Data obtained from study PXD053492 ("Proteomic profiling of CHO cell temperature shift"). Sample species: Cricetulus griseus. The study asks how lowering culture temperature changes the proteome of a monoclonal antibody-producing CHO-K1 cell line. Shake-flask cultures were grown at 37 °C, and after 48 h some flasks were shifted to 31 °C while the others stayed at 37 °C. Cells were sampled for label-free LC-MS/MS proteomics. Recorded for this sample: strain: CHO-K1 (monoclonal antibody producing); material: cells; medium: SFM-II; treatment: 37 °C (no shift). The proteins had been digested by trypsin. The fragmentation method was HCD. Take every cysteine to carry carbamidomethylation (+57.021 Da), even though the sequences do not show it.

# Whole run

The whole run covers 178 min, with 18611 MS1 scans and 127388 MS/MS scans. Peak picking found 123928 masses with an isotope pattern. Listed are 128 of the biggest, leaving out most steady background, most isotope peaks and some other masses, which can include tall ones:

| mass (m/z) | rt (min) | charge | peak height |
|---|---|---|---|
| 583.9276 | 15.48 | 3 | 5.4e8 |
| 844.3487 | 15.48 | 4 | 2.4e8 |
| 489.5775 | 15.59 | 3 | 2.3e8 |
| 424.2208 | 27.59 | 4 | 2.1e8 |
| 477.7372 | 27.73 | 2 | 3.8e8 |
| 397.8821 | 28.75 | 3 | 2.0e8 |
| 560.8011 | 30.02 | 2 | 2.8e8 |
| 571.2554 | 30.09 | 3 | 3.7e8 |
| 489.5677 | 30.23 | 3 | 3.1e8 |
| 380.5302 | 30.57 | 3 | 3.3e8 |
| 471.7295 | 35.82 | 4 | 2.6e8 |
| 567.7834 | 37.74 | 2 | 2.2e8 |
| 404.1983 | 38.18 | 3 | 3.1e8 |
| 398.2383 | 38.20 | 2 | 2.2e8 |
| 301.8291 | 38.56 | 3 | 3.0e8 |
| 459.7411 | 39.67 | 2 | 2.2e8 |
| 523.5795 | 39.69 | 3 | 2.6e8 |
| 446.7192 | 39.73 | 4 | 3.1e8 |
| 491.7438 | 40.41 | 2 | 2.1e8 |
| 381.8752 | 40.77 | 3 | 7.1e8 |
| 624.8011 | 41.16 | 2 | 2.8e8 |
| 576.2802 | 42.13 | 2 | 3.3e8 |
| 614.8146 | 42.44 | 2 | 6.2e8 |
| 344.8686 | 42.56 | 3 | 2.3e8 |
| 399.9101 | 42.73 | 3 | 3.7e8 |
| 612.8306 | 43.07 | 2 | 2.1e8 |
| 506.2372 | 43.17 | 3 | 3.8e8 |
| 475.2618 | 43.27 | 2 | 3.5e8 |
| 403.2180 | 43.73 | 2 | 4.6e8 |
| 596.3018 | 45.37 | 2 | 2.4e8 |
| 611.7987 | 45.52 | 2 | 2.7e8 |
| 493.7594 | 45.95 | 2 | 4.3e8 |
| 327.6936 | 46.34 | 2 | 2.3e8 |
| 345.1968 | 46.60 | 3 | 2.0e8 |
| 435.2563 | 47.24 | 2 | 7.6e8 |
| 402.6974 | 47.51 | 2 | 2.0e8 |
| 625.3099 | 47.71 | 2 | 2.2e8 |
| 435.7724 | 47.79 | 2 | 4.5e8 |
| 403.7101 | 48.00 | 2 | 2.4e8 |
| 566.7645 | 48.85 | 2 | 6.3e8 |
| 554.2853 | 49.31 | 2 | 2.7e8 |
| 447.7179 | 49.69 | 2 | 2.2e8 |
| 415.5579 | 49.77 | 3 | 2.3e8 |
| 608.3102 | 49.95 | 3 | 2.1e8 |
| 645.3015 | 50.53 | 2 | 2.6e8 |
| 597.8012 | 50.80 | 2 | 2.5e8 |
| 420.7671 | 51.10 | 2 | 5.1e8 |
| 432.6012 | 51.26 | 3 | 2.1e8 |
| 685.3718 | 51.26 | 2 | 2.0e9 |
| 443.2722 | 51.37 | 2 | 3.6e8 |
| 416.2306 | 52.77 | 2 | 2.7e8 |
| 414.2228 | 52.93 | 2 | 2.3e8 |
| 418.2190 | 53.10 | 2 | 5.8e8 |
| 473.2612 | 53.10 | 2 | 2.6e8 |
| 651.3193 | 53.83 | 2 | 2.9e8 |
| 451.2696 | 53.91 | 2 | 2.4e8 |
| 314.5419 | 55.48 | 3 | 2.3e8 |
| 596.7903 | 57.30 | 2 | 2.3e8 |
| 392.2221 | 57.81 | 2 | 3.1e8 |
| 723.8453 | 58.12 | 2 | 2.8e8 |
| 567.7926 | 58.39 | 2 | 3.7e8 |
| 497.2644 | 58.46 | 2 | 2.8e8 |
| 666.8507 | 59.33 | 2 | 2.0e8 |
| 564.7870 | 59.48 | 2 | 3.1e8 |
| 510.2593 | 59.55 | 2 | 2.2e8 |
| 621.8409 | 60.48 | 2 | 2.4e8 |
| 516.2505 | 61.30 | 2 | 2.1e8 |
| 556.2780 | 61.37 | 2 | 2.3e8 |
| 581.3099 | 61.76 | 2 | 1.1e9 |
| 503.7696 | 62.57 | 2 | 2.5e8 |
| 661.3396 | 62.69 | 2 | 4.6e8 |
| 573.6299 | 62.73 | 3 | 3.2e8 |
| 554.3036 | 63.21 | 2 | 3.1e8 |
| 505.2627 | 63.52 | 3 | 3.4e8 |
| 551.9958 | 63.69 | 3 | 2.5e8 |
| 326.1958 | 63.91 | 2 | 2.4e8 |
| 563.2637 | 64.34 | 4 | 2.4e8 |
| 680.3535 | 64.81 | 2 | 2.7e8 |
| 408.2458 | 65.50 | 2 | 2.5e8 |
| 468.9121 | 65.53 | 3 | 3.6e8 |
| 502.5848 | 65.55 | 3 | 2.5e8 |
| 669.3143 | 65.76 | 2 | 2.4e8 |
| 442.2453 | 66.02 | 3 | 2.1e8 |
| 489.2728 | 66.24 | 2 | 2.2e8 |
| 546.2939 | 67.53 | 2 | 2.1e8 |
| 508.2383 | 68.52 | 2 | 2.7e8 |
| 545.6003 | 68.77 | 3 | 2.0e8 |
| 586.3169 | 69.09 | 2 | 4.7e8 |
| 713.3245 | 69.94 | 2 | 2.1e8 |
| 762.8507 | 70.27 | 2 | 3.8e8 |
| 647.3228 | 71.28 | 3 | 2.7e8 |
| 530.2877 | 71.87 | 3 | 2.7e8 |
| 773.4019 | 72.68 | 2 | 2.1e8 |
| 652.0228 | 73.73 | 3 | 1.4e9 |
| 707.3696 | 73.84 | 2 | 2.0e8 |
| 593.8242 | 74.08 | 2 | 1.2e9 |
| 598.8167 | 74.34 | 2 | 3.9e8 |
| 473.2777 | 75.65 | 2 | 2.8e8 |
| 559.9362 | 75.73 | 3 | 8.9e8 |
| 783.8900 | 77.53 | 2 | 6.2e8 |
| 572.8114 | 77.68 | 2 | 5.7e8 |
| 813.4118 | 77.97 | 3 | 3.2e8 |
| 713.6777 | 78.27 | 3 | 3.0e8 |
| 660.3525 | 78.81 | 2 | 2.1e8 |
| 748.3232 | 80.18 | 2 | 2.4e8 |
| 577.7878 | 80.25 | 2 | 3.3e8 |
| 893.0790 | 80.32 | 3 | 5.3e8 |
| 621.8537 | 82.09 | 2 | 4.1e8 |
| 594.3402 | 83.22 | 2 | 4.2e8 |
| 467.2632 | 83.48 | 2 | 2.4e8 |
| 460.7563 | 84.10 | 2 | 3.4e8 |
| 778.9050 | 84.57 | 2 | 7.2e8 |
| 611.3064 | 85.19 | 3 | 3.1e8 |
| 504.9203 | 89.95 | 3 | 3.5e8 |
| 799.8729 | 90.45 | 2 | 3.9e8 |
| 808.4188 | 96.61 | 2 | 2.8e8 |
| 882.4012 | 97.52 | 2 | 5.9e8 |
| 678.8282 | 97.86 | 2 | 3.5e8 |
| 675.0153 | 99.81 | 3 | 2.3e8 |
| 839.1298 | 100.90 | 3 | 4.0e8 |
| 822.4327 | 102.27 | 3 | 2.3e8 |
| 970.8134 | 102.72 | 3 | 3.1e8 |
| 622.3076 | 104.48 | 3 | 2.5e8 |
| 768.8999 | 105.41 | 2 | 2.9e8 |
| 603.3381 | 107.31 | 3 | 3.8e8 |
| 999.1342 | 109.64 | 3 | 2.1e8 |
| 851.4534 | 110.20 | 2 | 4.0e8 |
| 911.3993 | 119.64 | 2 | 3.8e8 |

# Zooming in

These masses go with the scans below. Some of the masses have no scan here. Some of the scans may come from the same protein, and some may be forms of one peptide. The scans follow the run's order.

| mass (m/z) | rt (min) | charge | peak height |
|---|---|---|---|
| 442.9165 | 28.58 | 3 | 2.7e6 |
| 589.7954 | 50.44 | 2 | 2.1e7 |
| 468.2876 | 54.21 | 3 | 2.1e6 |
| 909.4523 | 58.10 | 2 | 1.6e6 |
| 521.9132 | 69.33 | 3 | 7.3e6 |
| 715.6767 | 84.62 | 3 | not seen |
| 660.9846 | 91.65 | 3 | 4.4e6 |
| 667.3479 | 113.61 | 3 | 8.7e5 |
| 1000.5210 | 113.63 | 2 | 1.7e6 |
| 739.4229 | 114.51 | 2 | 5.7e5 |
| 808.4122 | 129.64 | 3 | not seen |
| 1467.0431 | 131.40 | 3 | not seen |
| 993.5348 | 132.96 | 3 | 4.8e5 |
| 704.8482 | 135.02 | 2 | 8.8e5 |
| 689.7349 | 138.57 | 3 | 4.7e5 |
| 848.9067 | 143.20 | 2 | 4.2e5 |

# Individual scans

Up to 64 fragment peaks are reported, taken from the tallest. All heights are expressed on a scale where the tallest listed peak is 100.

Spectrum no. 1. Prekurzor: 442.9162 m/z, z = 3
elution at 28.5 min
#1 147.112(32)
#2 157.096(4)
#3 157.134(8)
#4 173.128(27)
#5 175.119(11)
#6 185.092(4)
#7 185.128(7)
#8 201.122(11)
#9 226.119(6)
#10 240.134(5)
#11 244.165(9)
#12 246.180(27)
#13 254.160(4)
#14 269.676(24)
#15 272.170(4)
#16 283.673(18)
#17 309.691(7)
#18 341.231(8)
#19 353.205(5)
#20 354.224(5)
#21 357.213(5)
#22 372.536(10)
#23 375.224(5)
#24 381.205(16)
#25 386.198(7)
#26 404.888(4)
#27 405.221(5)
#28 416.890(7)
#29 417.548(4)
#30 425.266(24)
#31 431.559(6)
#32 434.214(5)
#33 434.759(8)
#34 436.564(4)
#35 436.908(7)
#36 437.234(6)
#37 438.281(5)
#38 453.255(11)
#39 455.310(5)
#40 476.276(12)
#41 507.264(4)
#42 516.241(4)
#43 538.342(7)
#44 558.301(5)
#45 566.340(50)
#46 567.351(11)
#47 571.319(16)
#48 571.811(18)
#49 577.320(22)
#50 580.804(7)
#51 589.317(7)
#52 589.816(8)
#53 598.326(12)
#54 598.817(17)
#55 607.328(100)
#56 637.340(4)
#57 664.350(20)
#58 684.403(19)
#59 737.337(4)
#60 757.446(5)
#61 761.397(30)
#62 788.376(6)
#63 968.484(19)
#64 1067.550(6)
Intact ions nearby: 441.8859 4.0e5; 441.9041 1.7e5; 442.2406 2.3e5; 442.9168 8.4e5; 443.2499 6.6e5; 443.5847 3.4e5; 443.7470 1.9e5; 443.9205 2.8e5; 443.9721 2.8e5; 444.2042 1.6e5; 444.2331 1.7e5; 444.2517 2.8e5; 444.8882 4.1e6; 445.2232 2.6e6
Assigned peaks: y(1) at 147.112, y(2) at 246.180, y(3) at 375.224, y(5) at 577.320, y(6) at 664.350, y(7) at 761.397, y(7)²⁺ at 381.205, y(10)²⁺ at 571.811, y(11)²⁺ at 607.328, y(11)³⁺ at 405.221, b(2) at 185.128, b(3) at 341.231, b(4) at 438.281, b(5) at 566.340, b(5)²⁺ at 283.673, y(3)-H2O at 357.213, y(11)-H2O²⁺ at 598.326, y(11)-NH3²⁺ at 598.817, a(2) at 157.134, a(5) at 538.342, int(PS-CO) at 157.096, int(PS) at 185.092, int(PQ) at 226.119, int(RP) at 254.160, int(ARPQ) at 453.255
Putative peptide: IARPQPSTTEVK (high)

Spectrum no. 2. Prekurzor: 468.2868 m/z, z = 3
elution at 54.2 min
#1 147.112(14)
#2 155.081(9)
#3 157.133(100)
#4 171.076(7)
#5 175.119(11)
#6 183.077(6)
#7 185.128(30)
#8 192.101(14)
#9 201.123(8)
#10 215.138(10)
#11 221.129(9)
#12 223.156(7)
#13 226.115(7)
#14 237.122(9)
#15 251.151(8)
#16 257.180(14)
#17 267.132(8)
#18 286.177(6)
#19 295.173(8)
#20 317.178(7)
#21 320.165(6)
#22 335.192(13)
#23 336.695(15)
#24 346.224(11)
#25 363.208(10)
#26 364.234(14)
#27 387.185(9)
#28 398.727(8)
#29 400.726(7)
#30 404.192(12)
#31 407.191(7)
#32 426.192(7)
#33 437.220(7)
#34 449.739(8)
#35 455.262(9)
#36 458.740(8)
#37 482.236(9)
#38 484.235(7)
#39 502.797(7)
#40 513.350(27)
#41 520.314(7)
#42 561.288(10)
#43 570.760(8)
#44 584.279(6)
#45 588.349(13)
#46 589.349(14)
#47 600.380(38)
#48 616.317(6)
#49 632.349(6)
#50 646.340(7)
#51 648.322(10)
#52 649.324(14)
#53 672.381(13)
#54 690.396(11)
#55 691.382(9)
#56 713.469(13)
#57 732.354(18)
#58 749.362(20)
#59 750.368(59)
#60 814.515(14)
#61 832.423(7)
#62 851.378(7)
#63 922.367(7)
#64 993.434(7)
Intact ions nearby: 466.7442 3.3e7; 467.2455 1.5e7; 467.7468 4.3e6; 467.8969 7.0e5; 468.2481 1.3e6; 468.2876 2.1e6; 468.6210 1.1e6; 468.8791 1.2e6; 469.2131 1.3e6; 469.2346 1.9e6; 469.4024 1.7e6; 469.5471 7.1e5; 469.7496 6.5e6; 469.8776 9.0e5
Assigned peaks: y(1) at 175.119, y(4) at 513.350, y(4)²⁺ at 257.180, y(5) at 600.380, y(6) at 713.469, y(7) at 814.515, y(9)²⁺ at 520.314, b(2) at 251.151, b(3) at 364.234, b(5) at 589.349, b(5)²⁺ at 295.173, b(6) at 690.396, b(3)-H2O at 346.224, b(5)-H2O²⁺ at 286.177, b(6)-H2O at 672.381, b(6)-H2O²⁺ at 336.695, a(2) at 223.156
Putative peptide: HLIPQTLSPLKR (high)

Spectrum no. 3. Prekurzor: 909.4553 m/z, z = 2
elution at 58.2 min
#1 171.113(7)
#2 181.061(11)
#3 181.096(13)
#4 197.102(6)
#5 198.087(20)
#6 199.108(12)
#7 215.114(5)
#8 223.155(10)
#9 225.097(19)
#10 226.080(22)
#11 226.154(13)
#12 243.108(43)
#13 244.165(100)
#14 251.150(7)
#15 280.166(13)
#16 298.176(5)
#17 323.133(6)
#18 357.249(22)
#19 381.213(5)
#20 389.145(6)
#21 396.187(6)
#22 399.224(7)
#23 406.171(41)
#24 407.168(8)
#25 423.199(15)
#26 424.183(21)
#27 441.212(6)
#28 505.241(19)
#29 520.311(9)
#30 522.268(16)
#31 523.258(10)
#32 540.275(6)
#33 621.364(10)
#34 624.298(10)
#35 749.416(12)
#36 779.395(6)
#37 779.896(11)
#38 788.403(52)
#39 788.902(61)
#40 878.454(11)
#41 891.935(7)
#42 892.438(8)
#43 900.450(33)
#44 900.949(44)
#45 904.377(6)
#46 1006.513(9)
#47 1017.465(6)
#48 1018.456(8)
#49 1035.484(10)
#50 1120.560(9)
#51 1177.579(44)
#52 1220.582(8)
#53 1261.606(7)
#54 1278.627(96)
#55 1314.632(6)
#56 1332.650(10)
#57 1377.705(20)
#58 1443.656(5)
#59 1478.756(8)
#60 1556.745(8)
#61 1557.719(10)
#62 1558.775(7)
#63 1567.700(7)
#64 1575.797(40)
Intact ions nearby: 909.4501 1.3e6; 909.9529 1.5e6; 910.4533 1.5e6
Assigned peaks: y(2) at 244.165, y(3) at 357.249, y(4) at 520.311, y(5) at 621.364, y(6) at 749.416, y(7) at 878.454, y(8) at 1006.513, y(9) at 1120.560, y(10) at 1177.579, y(11) at 1278.627, y(12) at 1377.705, y(13) at 1478.756, y(14) at 1575.797, y(14)²⁺ at 788.403, b(2) at 243.108, b(4) at 441.212, b(5) at 540.275, y(2)-H2O at 226.154, y(11)-NH3 at 1261.606, y(14)-NH3 at 1558.775, y(14)-H2O²⁺ at 779.395, y(14)-NH3²⁺ at 779.896, b(2)-H2O at 225.097, b(2)-NH3 at 226.080, b(3)-NH3 at 323.133, b(4)-H2O at 423.199, b(4)-NH3 at 424.183, b(5)-H2O at 522.268, b(6)-NH3 at 624.298, b(13)-H2O at 1443.656, b(14)-H2O at 1556.745, b(14)-NH3 at 1557.719, a(2) at 215.114, parent-H2O²⁺ at 900.450, parent-NH3²⁺ at 900.949, int(PT-CO) at 171.113, int(PT-H2O) at 181.096, int(PT) at 199.108, int(PTV-H2O) at 280.166, int(PTV) at 298.176, int(PTVT) at 399.224, y(14)²⁺ iso1 at 788.902
Putative peptide: QNPTVTGNQEQTYLPK (high)

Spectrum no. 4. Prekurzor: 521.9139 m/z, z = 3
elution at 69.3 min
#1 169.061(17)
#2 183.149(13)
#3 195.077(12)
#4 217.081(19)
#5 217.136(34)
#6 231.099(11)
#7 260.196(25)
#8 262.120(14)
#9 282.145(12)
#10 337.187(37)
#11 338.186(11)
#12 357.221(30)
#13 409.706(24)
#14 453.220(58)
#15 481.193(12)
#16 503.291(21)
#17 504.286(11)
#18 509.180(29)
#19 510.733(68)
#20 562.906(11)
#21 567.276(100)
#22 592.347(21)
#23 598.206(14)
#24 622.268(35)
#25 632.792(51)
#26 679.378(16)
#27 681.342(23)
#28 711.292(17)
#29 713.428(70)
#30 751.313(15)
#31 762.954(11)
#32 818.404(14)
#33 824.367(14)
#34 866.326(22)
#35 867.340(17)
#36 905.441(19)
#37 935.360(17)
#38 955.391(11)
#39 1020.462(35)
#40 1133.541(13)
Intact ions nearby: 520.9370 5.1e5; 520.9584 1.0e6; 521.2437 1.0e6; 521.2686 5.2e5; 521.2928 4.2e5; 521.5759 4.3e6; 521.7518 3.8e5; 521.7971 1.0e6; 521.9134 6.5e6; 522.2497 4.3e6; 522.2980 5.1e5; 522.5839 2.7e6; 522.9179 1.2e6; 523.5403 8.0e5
Assigned peaks: y(5) at 681.342, y(6) at 818.404, y(6)²⁺ at 409.706, y(7) at 905.441, y(7)²⁺ at 453.220, y(8) at 1020.462, y(8)²⁺ at 510.733, y(9) at 1133.541, y(9)²⁺ at 567.276, y(10)²⁺ at 632.792, b(2)-H2O at 169.061, b(3)-H2O at 282.145
Putative peptide: EGLMLDSHEELYK (high)

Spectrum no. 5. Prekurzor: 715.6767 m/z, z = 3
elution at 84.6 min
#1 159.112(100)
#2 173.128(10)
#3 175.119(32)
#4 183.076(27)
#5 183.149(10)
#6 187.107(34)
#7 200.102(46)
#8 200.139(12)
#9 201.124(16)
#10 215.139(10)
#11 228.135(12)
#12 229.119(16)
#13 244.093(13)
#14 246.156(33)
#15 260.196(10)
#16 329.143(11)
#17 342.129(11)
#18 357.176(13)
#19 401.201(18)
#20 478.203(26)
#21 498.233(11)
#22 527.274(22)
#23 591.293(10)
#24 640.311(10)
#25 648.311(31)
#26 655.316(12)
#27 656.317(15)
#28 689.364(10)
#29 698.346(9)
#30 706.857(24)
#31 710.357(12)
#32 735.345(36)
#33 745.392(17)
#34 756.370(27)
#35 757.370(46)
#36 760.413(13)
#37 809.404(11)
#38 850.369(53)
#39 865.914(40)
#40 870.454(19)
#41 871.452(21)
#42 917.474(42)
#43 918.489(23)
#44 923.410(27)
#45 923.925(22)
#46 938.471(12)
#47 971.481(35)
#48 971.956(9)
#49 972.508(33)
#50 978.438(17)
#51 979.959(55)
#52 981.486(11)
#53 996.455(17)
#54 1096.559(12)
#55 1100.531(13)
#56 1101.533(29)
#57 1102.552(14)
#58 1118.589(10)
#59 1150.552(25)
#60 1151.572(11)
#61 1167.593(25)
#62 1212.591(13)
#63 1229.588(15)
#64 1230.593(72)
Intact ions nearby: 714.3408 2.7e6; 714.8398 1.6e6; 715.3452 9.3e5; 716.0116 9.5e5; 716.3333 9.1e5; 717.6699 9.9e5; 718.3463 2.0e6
Assigned peaks: y(1) at 175.119, y(4) at 478.203, y(5) at 591.293, y(6) at 648.311, y(7) at 735.345, y(8) at 850.369, y(9) at 978.438, y(16)²⁺ at 865.914, y(17)²⁺ at 923.410, y(18)²⁺ at 979.959, b(2) at 187.107, b(10) at 1096.559, b(11) at 1167.593, b(11)-NH3 at 1150.552, a(2) at 159.112, int(PED) at 342.129, int(RPED) at 498.233
Putative peptide: SVIDLRPEDAAQDSGIMGDR (high)

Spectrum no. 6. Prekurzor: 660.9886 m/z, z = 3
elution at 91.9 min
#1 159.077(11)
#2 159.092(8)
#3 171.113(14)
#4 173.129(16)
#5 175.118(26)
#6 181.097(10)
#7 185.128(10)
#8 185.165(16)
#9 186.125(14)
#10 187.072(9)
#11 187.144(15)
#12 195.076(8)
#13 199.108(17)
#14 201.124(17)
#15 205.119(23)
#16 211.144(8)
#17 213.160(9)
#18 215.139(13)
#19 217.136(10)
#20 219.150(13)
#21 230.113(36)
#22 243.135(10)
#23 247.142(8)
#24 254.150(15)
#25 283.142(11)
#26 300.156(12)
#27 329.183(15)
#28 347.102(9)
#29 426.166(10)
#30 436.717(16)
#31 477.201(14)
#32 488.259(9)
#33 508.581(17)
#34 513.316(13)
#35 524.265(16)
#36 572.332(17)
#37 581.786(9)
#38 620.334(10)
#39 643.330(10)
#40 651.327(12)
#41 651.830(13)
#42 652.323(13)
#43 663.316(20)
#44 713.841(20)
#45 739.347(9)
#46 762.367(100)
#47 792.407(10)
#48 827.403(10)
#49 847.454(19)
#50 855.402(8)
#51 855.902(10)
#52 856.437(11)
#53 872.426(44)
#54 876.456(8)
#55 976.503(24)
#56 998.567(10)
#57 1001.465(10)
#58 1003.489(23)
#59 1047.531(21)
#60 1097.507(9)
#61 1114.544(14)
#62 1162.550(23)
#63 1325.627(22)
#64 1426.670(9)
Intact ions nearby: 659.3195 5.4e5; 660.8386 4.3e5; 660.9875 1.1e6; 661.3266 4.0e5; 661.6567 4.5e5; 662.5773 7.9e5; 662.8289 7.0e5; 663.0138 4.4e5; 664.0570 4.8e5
Assigned peaks: y(1) at 175.118, y(4) at 572.332, y(6) at 847.454, y(7) at 976.503, y(8) at 1047.531, y(8)²⁺ at 524.265, y(9) at 1162.550, y(9)²⁺ at 581.786, y(10) at 1325.627, y(10)²⁺ at 663.316, y(11) at 1426.670, y(11)²⁺ at 713.841, y(12)²⁺ at 762.367, y(14)²⁺ at 855.402, b(2) at 159.077, b(4) at 329.183, b(3)-H2O at 254.150, int(LGE) at 300.156, int(PTYD) at 477.201, y(14)²⁺ iso1 at 855.902
Putative peptide: GTLGEPTYDAEFQHFLR (fairly high)

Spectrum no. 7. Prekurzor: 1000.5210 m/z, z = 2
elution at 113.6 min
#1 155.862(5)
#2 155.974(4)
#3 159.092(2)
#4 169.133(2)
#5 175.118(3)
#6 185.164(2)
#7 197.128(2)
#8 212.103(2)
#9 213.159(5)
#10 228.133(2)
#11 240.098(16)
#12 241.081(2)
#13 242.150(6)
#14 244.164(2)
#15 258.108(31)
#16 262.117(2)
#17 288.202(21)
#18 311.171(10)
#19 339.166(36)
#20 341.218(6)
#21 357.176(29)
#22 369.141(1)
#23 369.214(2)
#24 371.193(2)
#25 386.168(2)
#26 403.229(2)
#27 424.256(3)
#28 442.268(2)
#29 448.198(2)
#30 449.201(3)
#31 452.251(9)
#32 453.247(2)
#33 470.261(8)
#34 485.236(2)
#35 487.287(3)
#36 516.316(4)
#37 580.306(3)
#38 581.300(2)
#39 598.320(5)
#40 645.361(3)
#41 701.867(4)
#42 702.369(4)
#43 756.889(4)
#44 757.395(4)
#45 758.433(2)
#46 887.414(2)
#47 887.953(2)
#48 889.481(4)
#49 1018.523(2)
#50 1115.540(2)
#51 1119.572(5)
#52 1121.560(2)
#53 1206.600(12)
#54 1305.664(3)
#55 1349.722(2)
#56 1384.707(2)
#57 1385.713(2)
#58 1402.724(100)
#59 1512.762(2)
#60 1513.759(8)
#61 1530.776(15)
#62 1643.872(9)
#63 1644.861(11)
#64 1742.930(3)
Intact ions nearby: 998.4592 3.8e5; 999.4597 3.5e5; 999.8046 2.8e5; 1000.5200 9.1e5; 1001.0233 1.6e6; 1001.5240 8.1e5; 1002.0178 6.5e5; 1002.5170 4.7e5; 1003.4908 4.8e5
Assigned peaks: y(1) at 175.118, y(2) at 288.202, y(3) at 403.229, y(4) at 516.316, y(5) at 645.361, y(6) at 758.433, y(7) at 889.481, y(8) at 1018.523, y(9) at 1119.572, y(10) at 1206.600, y(11) at 1305.664, y(12) at 1402.724, y(12)²⁺ at 701.867, y(13) at 1530.776, y(14) at 1643.872, y(15) at 1742.930, b(2) at 258.108, b(3) at 357.176, b(4) at 470.261, b(5) at 598.320, y(12)-H2O at 1384.707, y(12)-NH3 at 1385.713, y(13)-H2O at 1512.762, y(13)-NH3 at 1513.759, y(13)-H2O²⁺ at 756.889, b(2)-H2O at 240.098, b(2)-NH3 at 241.081, b(3)-H2O at 339.166, b(4)-H2O at 452.251, b(5)-H2O at 580.306, a(4) at 442.268, int(PV-CO) at 169.133, int(VL-CO) at 185.164, int(PV) at 197.128, int(VL) at 213.159, int(QV) at 228.133, int(LQ) at 242.150, int(QVL) at 341.218, y(12)²⁺ iso1 at 702.369, y(13)-H2O²⁺ iso1 at 757.395, y(14) iso1 at 1644.861
Putative peptide: EQVLQPVSTEMLELDIR (high)

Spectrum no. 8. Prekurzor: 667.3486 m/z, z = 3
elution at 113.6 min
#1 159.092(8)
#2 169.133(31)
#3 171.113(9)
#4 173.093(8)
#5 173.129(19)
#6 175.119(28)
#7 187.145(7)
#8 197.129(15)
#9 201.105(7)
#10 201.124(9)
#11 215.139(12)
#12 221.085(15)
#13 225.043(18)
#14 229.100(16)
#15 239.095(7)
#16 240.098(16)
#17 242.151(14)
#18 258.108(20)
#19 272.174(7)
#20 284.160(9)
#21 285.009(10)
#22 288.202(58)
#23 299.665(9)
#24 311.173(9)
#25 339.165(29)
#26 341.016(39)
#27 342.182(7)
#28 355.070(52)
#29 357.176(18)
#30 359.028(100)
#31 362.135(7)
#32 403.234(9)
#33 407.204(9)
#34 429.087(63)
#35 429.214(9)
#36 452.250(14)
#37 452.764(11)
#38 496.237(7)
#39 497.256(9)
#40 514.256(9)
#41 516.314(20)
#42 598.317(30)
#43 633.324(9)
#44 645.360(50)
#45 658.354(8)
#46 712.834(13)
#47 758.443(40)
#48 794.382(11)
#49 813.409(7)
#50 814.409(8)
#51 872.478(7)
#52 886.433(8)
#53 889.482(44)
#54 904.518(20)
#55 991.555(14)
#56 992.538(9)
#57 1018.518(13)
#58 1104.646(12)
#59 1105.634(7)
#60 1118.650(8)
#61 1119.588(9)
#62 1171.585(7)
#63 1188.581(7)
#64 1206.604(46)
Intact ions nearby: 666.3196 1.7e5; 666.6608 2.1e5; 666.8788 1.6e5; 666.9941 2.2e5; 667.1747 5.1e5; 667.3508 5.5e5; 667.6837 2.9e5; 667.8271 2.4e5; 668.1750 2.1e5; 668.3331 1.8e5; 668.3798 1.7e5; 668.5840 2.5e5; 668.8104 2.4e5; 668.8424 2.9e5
Same neutral mass as scan 7, in a different charge state and at about the same time. Recurring here: that scan's y(3), y(4), y(5), y(6), y(7), y(8), y(9) and y(10).
Assigned peaks: y(1) at 175.119, y(2) at 288.202, y(3) at 403.234, y(4) at 516.314, y(5) at 645.360, y(6) at 758.443, y(7) at 889.482, y(8) at 1018.518, y(9) at 1119.588, y(10) at 1206.604, b(2) at 258.108, b(3) at 357.176, b(5) at 598.317, y(10)-H2O at 1188.581, b(2)-H2O at 240.098, b(3)-H2O at 339.165, b(4)-H2O at 452.250, int(PVS) at 284.160, int(TEM) at 362.135
Putative peptide: EQVLQPVSTEMLELDIR (high)

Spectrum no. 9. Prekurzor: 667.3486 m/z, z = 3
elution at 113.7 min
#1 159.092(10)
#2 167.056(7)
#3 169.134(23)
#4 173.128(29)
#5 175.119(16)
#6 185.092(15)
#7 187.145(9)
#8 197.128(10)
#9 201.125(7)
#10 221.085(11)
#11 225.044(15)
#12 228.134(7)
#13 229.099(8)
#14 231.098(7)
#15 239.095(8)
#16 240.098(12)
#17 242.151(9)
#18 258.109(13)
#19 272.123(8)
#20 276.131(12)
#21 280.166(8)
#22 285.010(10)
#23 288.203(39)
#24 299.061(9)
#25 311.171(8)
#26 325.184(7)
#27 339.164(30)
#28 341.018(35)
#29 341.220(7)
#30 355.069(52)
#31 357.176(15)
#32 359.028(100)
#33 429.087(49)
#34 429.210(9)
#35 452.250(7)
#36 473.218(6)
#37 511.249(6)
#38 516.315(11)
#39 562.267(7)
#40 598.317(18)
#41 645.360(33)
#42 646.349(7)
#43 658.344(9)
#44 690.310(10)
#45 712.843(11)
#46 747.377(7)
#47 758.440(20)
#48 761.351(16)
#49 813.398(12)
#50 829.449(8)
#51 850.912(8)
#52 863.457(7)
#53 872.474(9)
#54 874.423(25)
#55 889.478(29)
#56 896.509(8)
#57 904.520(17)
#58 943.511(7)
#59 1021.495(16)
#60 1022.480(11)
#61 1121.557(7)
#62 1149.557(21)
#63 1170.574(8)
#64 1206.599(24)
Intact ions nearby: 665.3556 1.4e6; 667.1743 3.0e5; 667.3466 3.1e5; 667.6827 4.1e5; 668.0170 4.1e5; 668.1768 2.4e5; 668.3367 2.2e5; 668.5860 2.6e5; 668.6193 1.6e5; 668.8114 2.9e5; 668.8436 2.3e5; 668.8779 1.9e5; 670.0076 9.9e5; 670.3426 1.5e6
The same precursor as scan 8 and at about the same time. Shared peaks include that scan's b(5), y(1), y(2), y(4), y(5), y(6), y(7) and y(10).
Assigned peaks: y(1) at 175.119, y(2) at 288.203, y(4) at 516.315, y(5) at 645.360, y(6) at 758.440, y(7) at 889.478, y(10) at 1206.599, b(2) at 258.109, b(3) at 357.176, b(5) at 598.317, b(2)-H2O at 240.098, b(3)-H2O at 339.164, b(4)-H2O at 452.250, b(8)-H2O at 863.457, int(QPV) at 325.184, int(QVL) at 341.220
Putative peptide: EQVLQPVSTEMLELDIR (high)

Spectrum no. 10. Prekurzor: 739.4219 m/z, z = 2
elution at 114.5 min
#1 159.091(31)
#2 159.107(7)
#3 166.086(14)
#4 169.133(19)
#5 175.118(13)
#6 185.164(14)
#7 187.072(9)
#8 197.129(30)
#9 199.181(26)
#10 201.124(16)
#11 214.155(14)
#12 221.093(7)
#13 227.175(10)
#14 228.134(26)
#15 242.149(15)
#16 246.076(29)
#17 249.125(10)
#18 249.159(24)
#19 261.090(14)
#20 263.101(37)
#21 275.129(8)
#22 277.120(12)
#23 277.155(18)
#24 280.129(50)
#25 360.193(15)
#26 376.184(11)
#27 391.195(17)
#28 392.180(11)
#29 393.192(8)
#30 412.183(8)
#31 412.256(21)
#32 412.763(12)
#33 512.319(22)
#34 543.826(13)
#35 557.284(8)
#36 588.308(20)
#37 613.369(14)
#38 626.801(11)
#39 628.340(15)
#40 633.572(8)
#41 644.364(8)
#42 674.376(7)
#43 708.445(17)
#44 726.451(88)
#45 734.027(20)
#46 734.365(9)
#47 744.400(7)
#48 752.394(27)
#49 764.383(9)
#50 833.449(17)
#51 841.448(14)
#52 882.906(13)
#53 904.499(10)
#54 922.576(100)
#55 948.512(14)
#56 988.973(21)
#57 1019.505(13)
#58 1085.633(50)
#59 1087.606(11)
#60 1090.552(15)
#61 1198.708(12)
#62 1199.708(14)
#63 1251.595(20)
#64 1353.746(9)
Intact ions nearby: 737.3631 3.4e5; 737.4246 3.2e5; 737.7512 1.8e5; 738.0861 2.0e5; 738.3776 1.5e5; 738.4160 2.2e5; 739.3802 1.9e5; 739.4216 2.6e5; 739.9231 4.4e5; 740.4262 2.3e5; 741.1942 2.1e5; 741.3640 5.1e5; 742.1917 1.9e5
Assigned peaks: y(1) at 166.086, y(2) at 280.129, y(6) at 752.394, b(5) at 512.319, b(6) at 613.369, b(7) at 726.451, b(8)²⁺ at 412.256, b(9) at 922.576, b(10) at 1085.633, b(11) at 1198.708, y(2)-NH3 at 263.101, y(3)-NH3 at 376.184, y(8)-H2O at 948.512, b(7)-H2O at 708.445, int(PV-CO) at 169.133, int(PV) at 197.129, int(VT) at 201.124, int(LN) at 228.134, int(YL-CO) at 249.159, int(YL) at 277.155, int(PVY) at 360.193, int(YLN) at 391.195, b(11) iso1 at 1199.708
Putative peptide: KANVVTLPVYLNF (high)

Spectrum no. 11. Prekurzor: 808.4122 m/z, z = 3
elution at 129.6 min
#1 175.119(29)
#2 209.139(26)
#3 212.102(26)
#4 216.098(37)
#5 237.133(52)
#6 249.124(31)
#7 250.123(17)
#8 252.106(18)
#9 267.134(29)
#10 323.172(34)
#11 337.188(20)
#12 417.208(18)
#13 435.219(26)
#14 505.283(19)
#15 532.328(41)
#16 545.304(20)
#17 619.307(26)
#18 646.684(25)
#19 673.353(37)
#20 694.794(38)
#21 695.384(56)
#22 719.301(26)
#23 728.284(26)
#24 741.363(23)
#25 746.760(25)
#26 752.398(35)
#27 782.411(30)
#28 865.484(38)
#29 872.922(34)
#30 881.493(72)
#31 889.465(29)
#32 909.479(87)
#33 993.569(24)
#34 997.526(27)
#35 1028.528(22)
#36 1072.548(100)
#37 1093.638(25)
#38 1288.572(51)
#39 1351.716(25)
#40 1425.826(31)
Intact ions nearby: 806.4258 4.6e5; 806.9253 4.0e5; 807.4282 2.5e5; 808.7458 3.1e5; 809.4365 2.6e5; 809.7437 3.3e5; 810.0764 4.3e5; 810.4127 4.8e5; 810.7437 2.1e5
Assigned peaks: y(2) at 267.134, y(13) at 1351.716, b(2) at 237.133, b(5) at 532.328, b(6) at 695.384, b(8) at 909.479, b(9) at 1072.548, b(14)²⁺ at 741.363, y(2)-H2O at 249.124, a(2) at 209.139, int(PGPA) at 323.172, int(PVVYVD) at 673.353
Putative peptide: HVPVVYVDYPGPASLTQIYGTF (fairly high)

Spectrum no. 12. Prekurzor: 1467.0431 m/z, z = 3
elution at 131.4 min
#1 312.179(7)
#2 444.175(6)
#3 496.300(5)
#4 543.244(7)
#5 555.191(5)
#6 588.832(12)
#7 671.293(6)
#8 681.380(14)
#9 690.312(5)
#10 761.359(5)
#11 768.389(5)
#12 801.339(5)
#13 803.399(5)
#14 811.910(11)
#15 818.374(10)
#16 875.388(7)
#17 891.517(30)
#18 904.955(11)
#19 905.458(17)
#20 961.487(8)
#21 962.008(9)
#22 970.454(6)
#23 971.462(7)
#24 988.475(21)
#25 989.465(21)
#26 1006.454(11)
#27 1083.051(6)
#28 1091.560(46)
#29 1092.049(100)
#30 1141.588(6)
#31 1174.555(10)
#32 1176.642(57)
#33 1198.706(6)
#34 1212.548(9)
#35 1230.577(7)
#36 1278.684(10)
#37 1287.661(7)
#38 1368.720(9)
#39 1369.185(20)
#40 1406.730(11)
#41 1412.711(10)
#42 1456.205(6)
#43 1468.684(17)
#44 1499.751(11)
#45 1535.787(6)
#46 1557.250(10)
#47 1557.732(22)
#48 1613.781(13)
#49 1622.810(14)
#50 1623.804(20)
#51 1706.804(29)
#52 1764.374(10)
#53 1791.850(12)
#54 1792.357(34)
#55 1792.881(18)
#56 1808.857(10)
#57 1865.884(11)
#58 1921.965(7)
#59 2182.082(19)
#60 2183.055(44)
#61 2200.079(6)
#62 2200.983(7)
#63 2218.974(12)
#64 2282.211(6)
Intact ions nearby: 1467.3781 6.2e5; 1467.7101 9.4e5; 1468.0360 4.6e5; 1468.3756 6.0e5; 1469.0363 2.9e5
Assigned peaks: y(2) at 312.179, y(4) at 496.300, y(6) at 681.380, y(8) at 891.517, y(11) at 1176.642, y(11)²⁺ at 588.832, y(13) at 1406.730, y(14) at 1535.787, y(14)²⁺ at 768.389, y(15) at 1622.810, y(15)²⁺ at 811.910, y(16) at 1808.857, y(16)²⁺ at 904.955, y(17) at 1921.965, y(17)²⁺ at 961.487, y(19) at 2182.082, y(19)²⁺ at 1091.560, b(5) at 543.244, b(6) at 671.293, b(7) at 818.374, b(8) at 875.388, b(9) at 988.475, b(10) at 1174.555, b(11) at 1287.661, y(15)-NH3²⁺ at 803.399, y(16)-NH3 at 1791.850, y(19)-NH3²⁺ at 1083.051, b(7)-NH3 at 801.339, b(9)-H2O at 970.454, b(9)-NH3 at 971.462, b(20)-NH3 at 2200.983, int(QADE) at 444.175, y(16)²⁺ iso1 at 905.458, y(15) iso1 at 1623.804
Putative peptide: VQADEQFGIWLDSSSPEQTVPYLWSEETPSTPIGQAIHR (fairly high)

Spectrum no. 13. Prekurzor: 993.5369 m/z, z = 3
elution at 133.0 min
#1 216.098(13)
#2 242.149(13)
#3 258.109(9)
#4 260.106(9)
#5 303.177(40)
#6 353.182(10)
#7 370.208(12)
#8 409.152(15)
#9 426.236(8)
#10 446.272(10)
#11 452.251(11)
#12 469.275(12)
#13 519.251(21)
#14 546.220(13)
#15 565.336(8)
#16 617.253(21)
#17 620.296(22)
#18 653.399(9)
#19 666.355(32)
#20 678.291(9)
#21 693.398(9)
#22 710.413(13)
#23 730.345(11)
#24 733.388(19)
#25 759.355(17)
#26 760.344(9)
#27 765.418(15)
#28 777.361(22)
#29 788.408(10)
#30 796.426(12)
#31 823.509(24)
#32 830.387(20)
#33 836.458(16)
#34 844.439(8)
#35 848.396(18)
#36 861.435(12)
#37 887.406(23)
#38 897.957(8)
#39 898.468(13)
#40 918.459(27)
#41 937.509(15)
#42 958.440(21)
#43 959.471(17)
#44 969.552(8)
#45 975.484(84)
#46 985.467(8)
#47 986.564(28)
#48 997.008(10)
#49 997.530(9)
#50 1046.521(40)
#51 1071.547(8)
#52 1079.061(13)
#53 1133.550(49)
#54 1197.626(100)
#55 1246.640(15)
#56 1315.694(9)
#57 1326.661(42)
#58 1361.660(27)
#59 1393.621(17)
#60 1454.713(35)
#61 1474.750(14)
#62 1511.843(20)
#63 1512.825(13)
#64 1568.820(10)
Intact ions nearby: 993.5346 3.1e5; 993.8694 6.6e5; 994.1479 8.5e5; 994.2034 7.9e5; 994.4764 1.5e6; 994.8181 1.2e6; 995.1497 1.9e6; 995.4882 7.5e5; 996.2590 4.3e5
Assigned peaks: y(4) at 446.272, y(6) at 666.355, y(7) at 765.418, y(8) at 836.458, y(9) at 937.509, y(11) at 1197.626, y(12) at 1326.661, y(13) at 1454.713, y(18)²⁺ at 997.008, b(2) at 242.149, b(3) at 370.208, b(4) at 469.275, b(6) at 653.399, b(7) at 710.413, b(8) at 823.509, b(9) at 986.564, y(23)-H2O²⁺ at 1246.640, b(3)-NH3 at 353.182, b(4)-NH3 at 452.251, b(5)-NH3 at 565.336, b(7)-NH3 at 693.398, b(9)-NH3 at 969.552, int(PISQ) at 426.236
Putative peptide: QLQVLAGIYPISQIQEPYTAVGYLASR (high)

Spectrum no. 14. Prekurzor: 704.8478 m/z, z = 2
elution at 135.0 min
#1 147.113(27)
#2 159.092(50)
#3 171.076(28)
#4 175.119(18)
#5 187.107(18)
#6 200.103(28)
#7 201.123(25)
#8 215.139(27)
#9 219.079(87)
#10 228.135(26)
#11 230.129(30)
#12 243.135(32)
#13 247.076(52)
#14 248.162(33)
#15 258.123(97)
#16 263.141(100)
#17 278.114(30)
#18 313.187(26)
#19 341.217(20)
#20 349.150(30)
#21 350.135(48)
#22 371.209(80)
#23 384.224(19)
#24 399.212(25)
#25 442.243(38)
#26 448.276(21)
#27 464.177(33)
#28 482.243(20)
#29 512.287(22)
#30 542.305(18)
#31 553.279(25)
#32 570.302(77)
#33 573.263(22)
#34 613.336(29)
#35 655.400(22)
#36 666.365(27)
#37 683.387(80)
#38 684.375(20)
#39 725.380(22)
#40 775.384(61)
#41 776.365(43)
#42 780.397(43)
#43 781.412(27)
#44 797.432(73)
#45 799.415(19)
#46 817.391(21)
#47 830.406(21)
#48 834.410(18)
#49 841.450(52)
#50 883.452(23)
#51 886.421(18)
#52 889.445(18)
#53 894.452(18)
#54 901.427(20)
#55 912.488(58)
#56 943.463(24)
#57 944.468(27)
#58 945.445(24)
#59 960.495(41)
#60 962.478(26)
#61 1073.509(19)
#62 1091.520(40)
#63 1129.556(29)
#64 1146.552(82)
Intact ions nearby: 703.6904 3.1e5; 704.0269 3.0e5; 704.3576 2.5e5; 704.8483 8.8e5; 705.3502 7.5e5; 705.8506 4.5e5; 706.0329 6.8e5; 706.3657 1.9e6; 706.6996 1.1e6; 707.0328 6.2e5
Assigned peaks: y(2) at 263.141, b(2) at 258.123, b(3) at 371.209, b(4) at 442.243, b(5) at 570.302, b(6) at 683.387, b(7) at 797.432, b(8) at 960.495, b(10) at 1146.552, b(5)-NH3 at 553.279, b(6)-NH3 at 666.365, b(7)-NH3 at 780.397, b(8)-NH3 at 943.463, a(2) at 230.129, a(5) at 542.305, int(IAQ) at 313.187, int(NYA) at 349.150, int(YAD) at 350.135, int(AIAQ) at 384.224, int(NYAD) at 464.177, immonium W at 159.092, b(8)-NH3 iso1 at 944.468
Putative peptide: WAIAQLNYADML (high)

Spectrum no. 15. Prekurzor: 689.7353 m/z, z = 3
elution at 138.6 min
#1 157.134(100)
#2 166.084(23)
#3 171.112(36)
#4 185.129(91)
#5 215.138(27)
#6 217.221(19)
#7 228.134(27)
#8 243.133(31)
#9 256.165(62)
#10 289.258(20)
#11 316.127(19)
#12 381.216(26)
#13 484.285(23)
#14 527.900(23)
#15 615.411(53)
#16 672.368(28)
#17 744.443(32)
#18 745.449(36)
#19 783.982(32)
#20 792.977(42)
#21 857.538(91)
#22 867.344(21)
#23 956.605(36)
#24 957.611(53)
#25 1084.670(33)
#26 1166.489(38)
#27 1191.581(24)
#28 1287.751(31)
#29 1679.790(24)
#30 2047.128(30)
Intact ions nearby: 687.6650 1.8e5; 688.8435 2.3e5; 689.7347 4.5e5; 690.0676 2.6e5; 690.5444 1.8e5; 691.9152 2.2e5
Assigned peaks: y(5) at 615.411, y(6) at 744.443, y(7) at 857.538, y(8) at 956.605, y(9) at 1084.670, b(2) at 185.129, b(3) at 256.165, b(5) at 484.285, a(2) at 157.134, int(AV) at 171.112, int(LT) at 215.138, int(QV) at 228.134, int(LE) at 243.133
Putative peptide: ALAVEPSLTTQVLELLLEK (fairly high)

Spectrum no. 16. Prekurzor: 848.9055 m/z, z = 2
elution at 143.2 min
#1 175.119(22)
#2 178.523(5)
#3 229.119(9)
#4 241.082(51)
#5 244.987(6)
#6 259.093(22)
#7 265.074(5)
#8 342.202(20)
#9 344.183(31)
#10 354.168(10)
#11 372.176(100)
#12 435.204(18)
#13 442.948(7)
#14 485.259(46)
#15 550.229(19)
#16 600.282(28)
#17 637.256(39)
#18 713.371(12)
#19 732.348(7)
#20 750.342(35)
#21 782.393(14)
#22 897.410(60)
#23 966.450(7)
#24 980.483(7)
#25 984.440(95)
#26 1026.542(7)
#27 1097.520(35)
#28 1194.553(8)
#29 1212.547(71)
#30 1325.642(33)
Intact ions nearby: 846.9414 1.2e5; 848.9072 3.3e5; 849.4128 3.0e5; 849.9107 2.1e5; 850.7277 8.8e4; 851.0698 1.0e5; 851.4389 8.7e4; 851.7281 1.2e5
Assigned peaks: y(1) at 175.119, y(3) at 435.204, y(4) at 550.229, y(5) at 637.256, y(6) at 750.342, y(7) at 897.410, y(8) at 984.440, y(9) at 1097.520, y(10) at 1212.547, y(11) at 1325.642, b(2) at 259.093, b(3) at 372.176, b(4) at 485.259, b(5) at 600.282, b(6) at 713.371, y(6)-H2O at 732.348, y(8)-H2O at 966.450, y(10)-H2O at 1194.553, b(2)-H2O at 241.082, b(3)-H2O at 354.168, b(7)-H2O at 782.393, a(3) at 344.183, int(LD) at 229.119, int(ILD) at 342.202
Putative peptide: (+42.01)-SEILDLSFLSDMER (high)

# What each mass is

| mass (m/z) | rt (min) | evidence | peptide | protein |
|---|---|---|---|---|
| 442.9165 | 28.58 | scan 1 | IARPQPSTTEVK | Larp4 |
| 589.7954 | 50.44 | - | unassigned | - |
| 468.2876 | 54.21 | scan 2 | HLIPQTLSPLKR | Dync1h1 |
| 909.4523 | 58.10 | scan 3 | QNPTVTGNQEQTYLPK | Larp4 |
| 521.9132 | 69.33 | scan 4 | EGLMLDSHEELYK | Dync1h1 |
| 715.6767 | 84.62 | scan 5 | SVIDLRPEDAAQDSGIMGDR | Sytl4 |
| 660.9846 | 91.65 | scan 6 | GTLGEPTYDAEFQHFLR | Dync1h1 |
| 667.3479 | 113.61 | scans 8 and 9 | EQVLQPVSTEMLELDIR | Gnl1 |
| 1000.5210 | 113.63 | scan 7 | EQVLQPVSTEMLELDIR | Gnl1 |
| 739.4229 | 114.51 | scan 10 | KANVVTLPVYLNF | Dync1h1 |
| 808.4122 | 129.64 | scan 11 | HVPVVYVDYPGPASLTQIYGTF | Dync1h1 |
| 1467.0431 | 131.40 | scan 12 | VQADEQFGIWLDSSSPEQTVPYLWSEETPSTPIGQAIHR | Dync1h1 |
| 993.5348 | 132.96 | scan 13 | QLQVLAGIYPISQIQEPYTAVGYLASR | Gnl1 |
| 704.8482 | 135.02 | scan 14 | WAIAQLNYADML | Dync1h1 |
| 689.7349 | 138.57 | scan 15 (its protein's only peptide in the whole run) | ALAVEPSLTTQVLELLLEK | Mroh1 (rests on one peptide) |
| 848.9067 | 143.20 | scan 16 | (+42.01)-SEILDLSFLSDMER | Sytl4 |

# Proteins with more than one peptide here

- Scans 1 and 3: 2 peptides of La-related protein 4 isoform X2 (Larp4, A0A9J7JC52). These scans cover residues 410-425 and 457-468 of its 722 residues.
- Scans 2, 4, 6, 10, 11, 12 and 14: 7 peptides of Cytoplasmic dynein 1 heavy chain 1 (Dync1h1, A0A8C2QIZ6). These scans cover residues 2734-2755, 3044-3056, 3399-3410, 3898-3914, 3955-3993, 4393-4404 and 4605-4617 of its 4650 residues.
- Scans 5 and 16: 2 peptides of Synaptotagmin-like protein 4 (Sytl4, A0A061HYJ0). These scans cover residues 2-15 and 270-289 of its 669 residues.
- Scans 7, 8, 9 and 13: 2 peptides of Guanine nucleotide-binding protein-like 1 (Gnl1, A0A8C2LI75). These scans cover residues 102-118 and 424-450 of its 608 residues.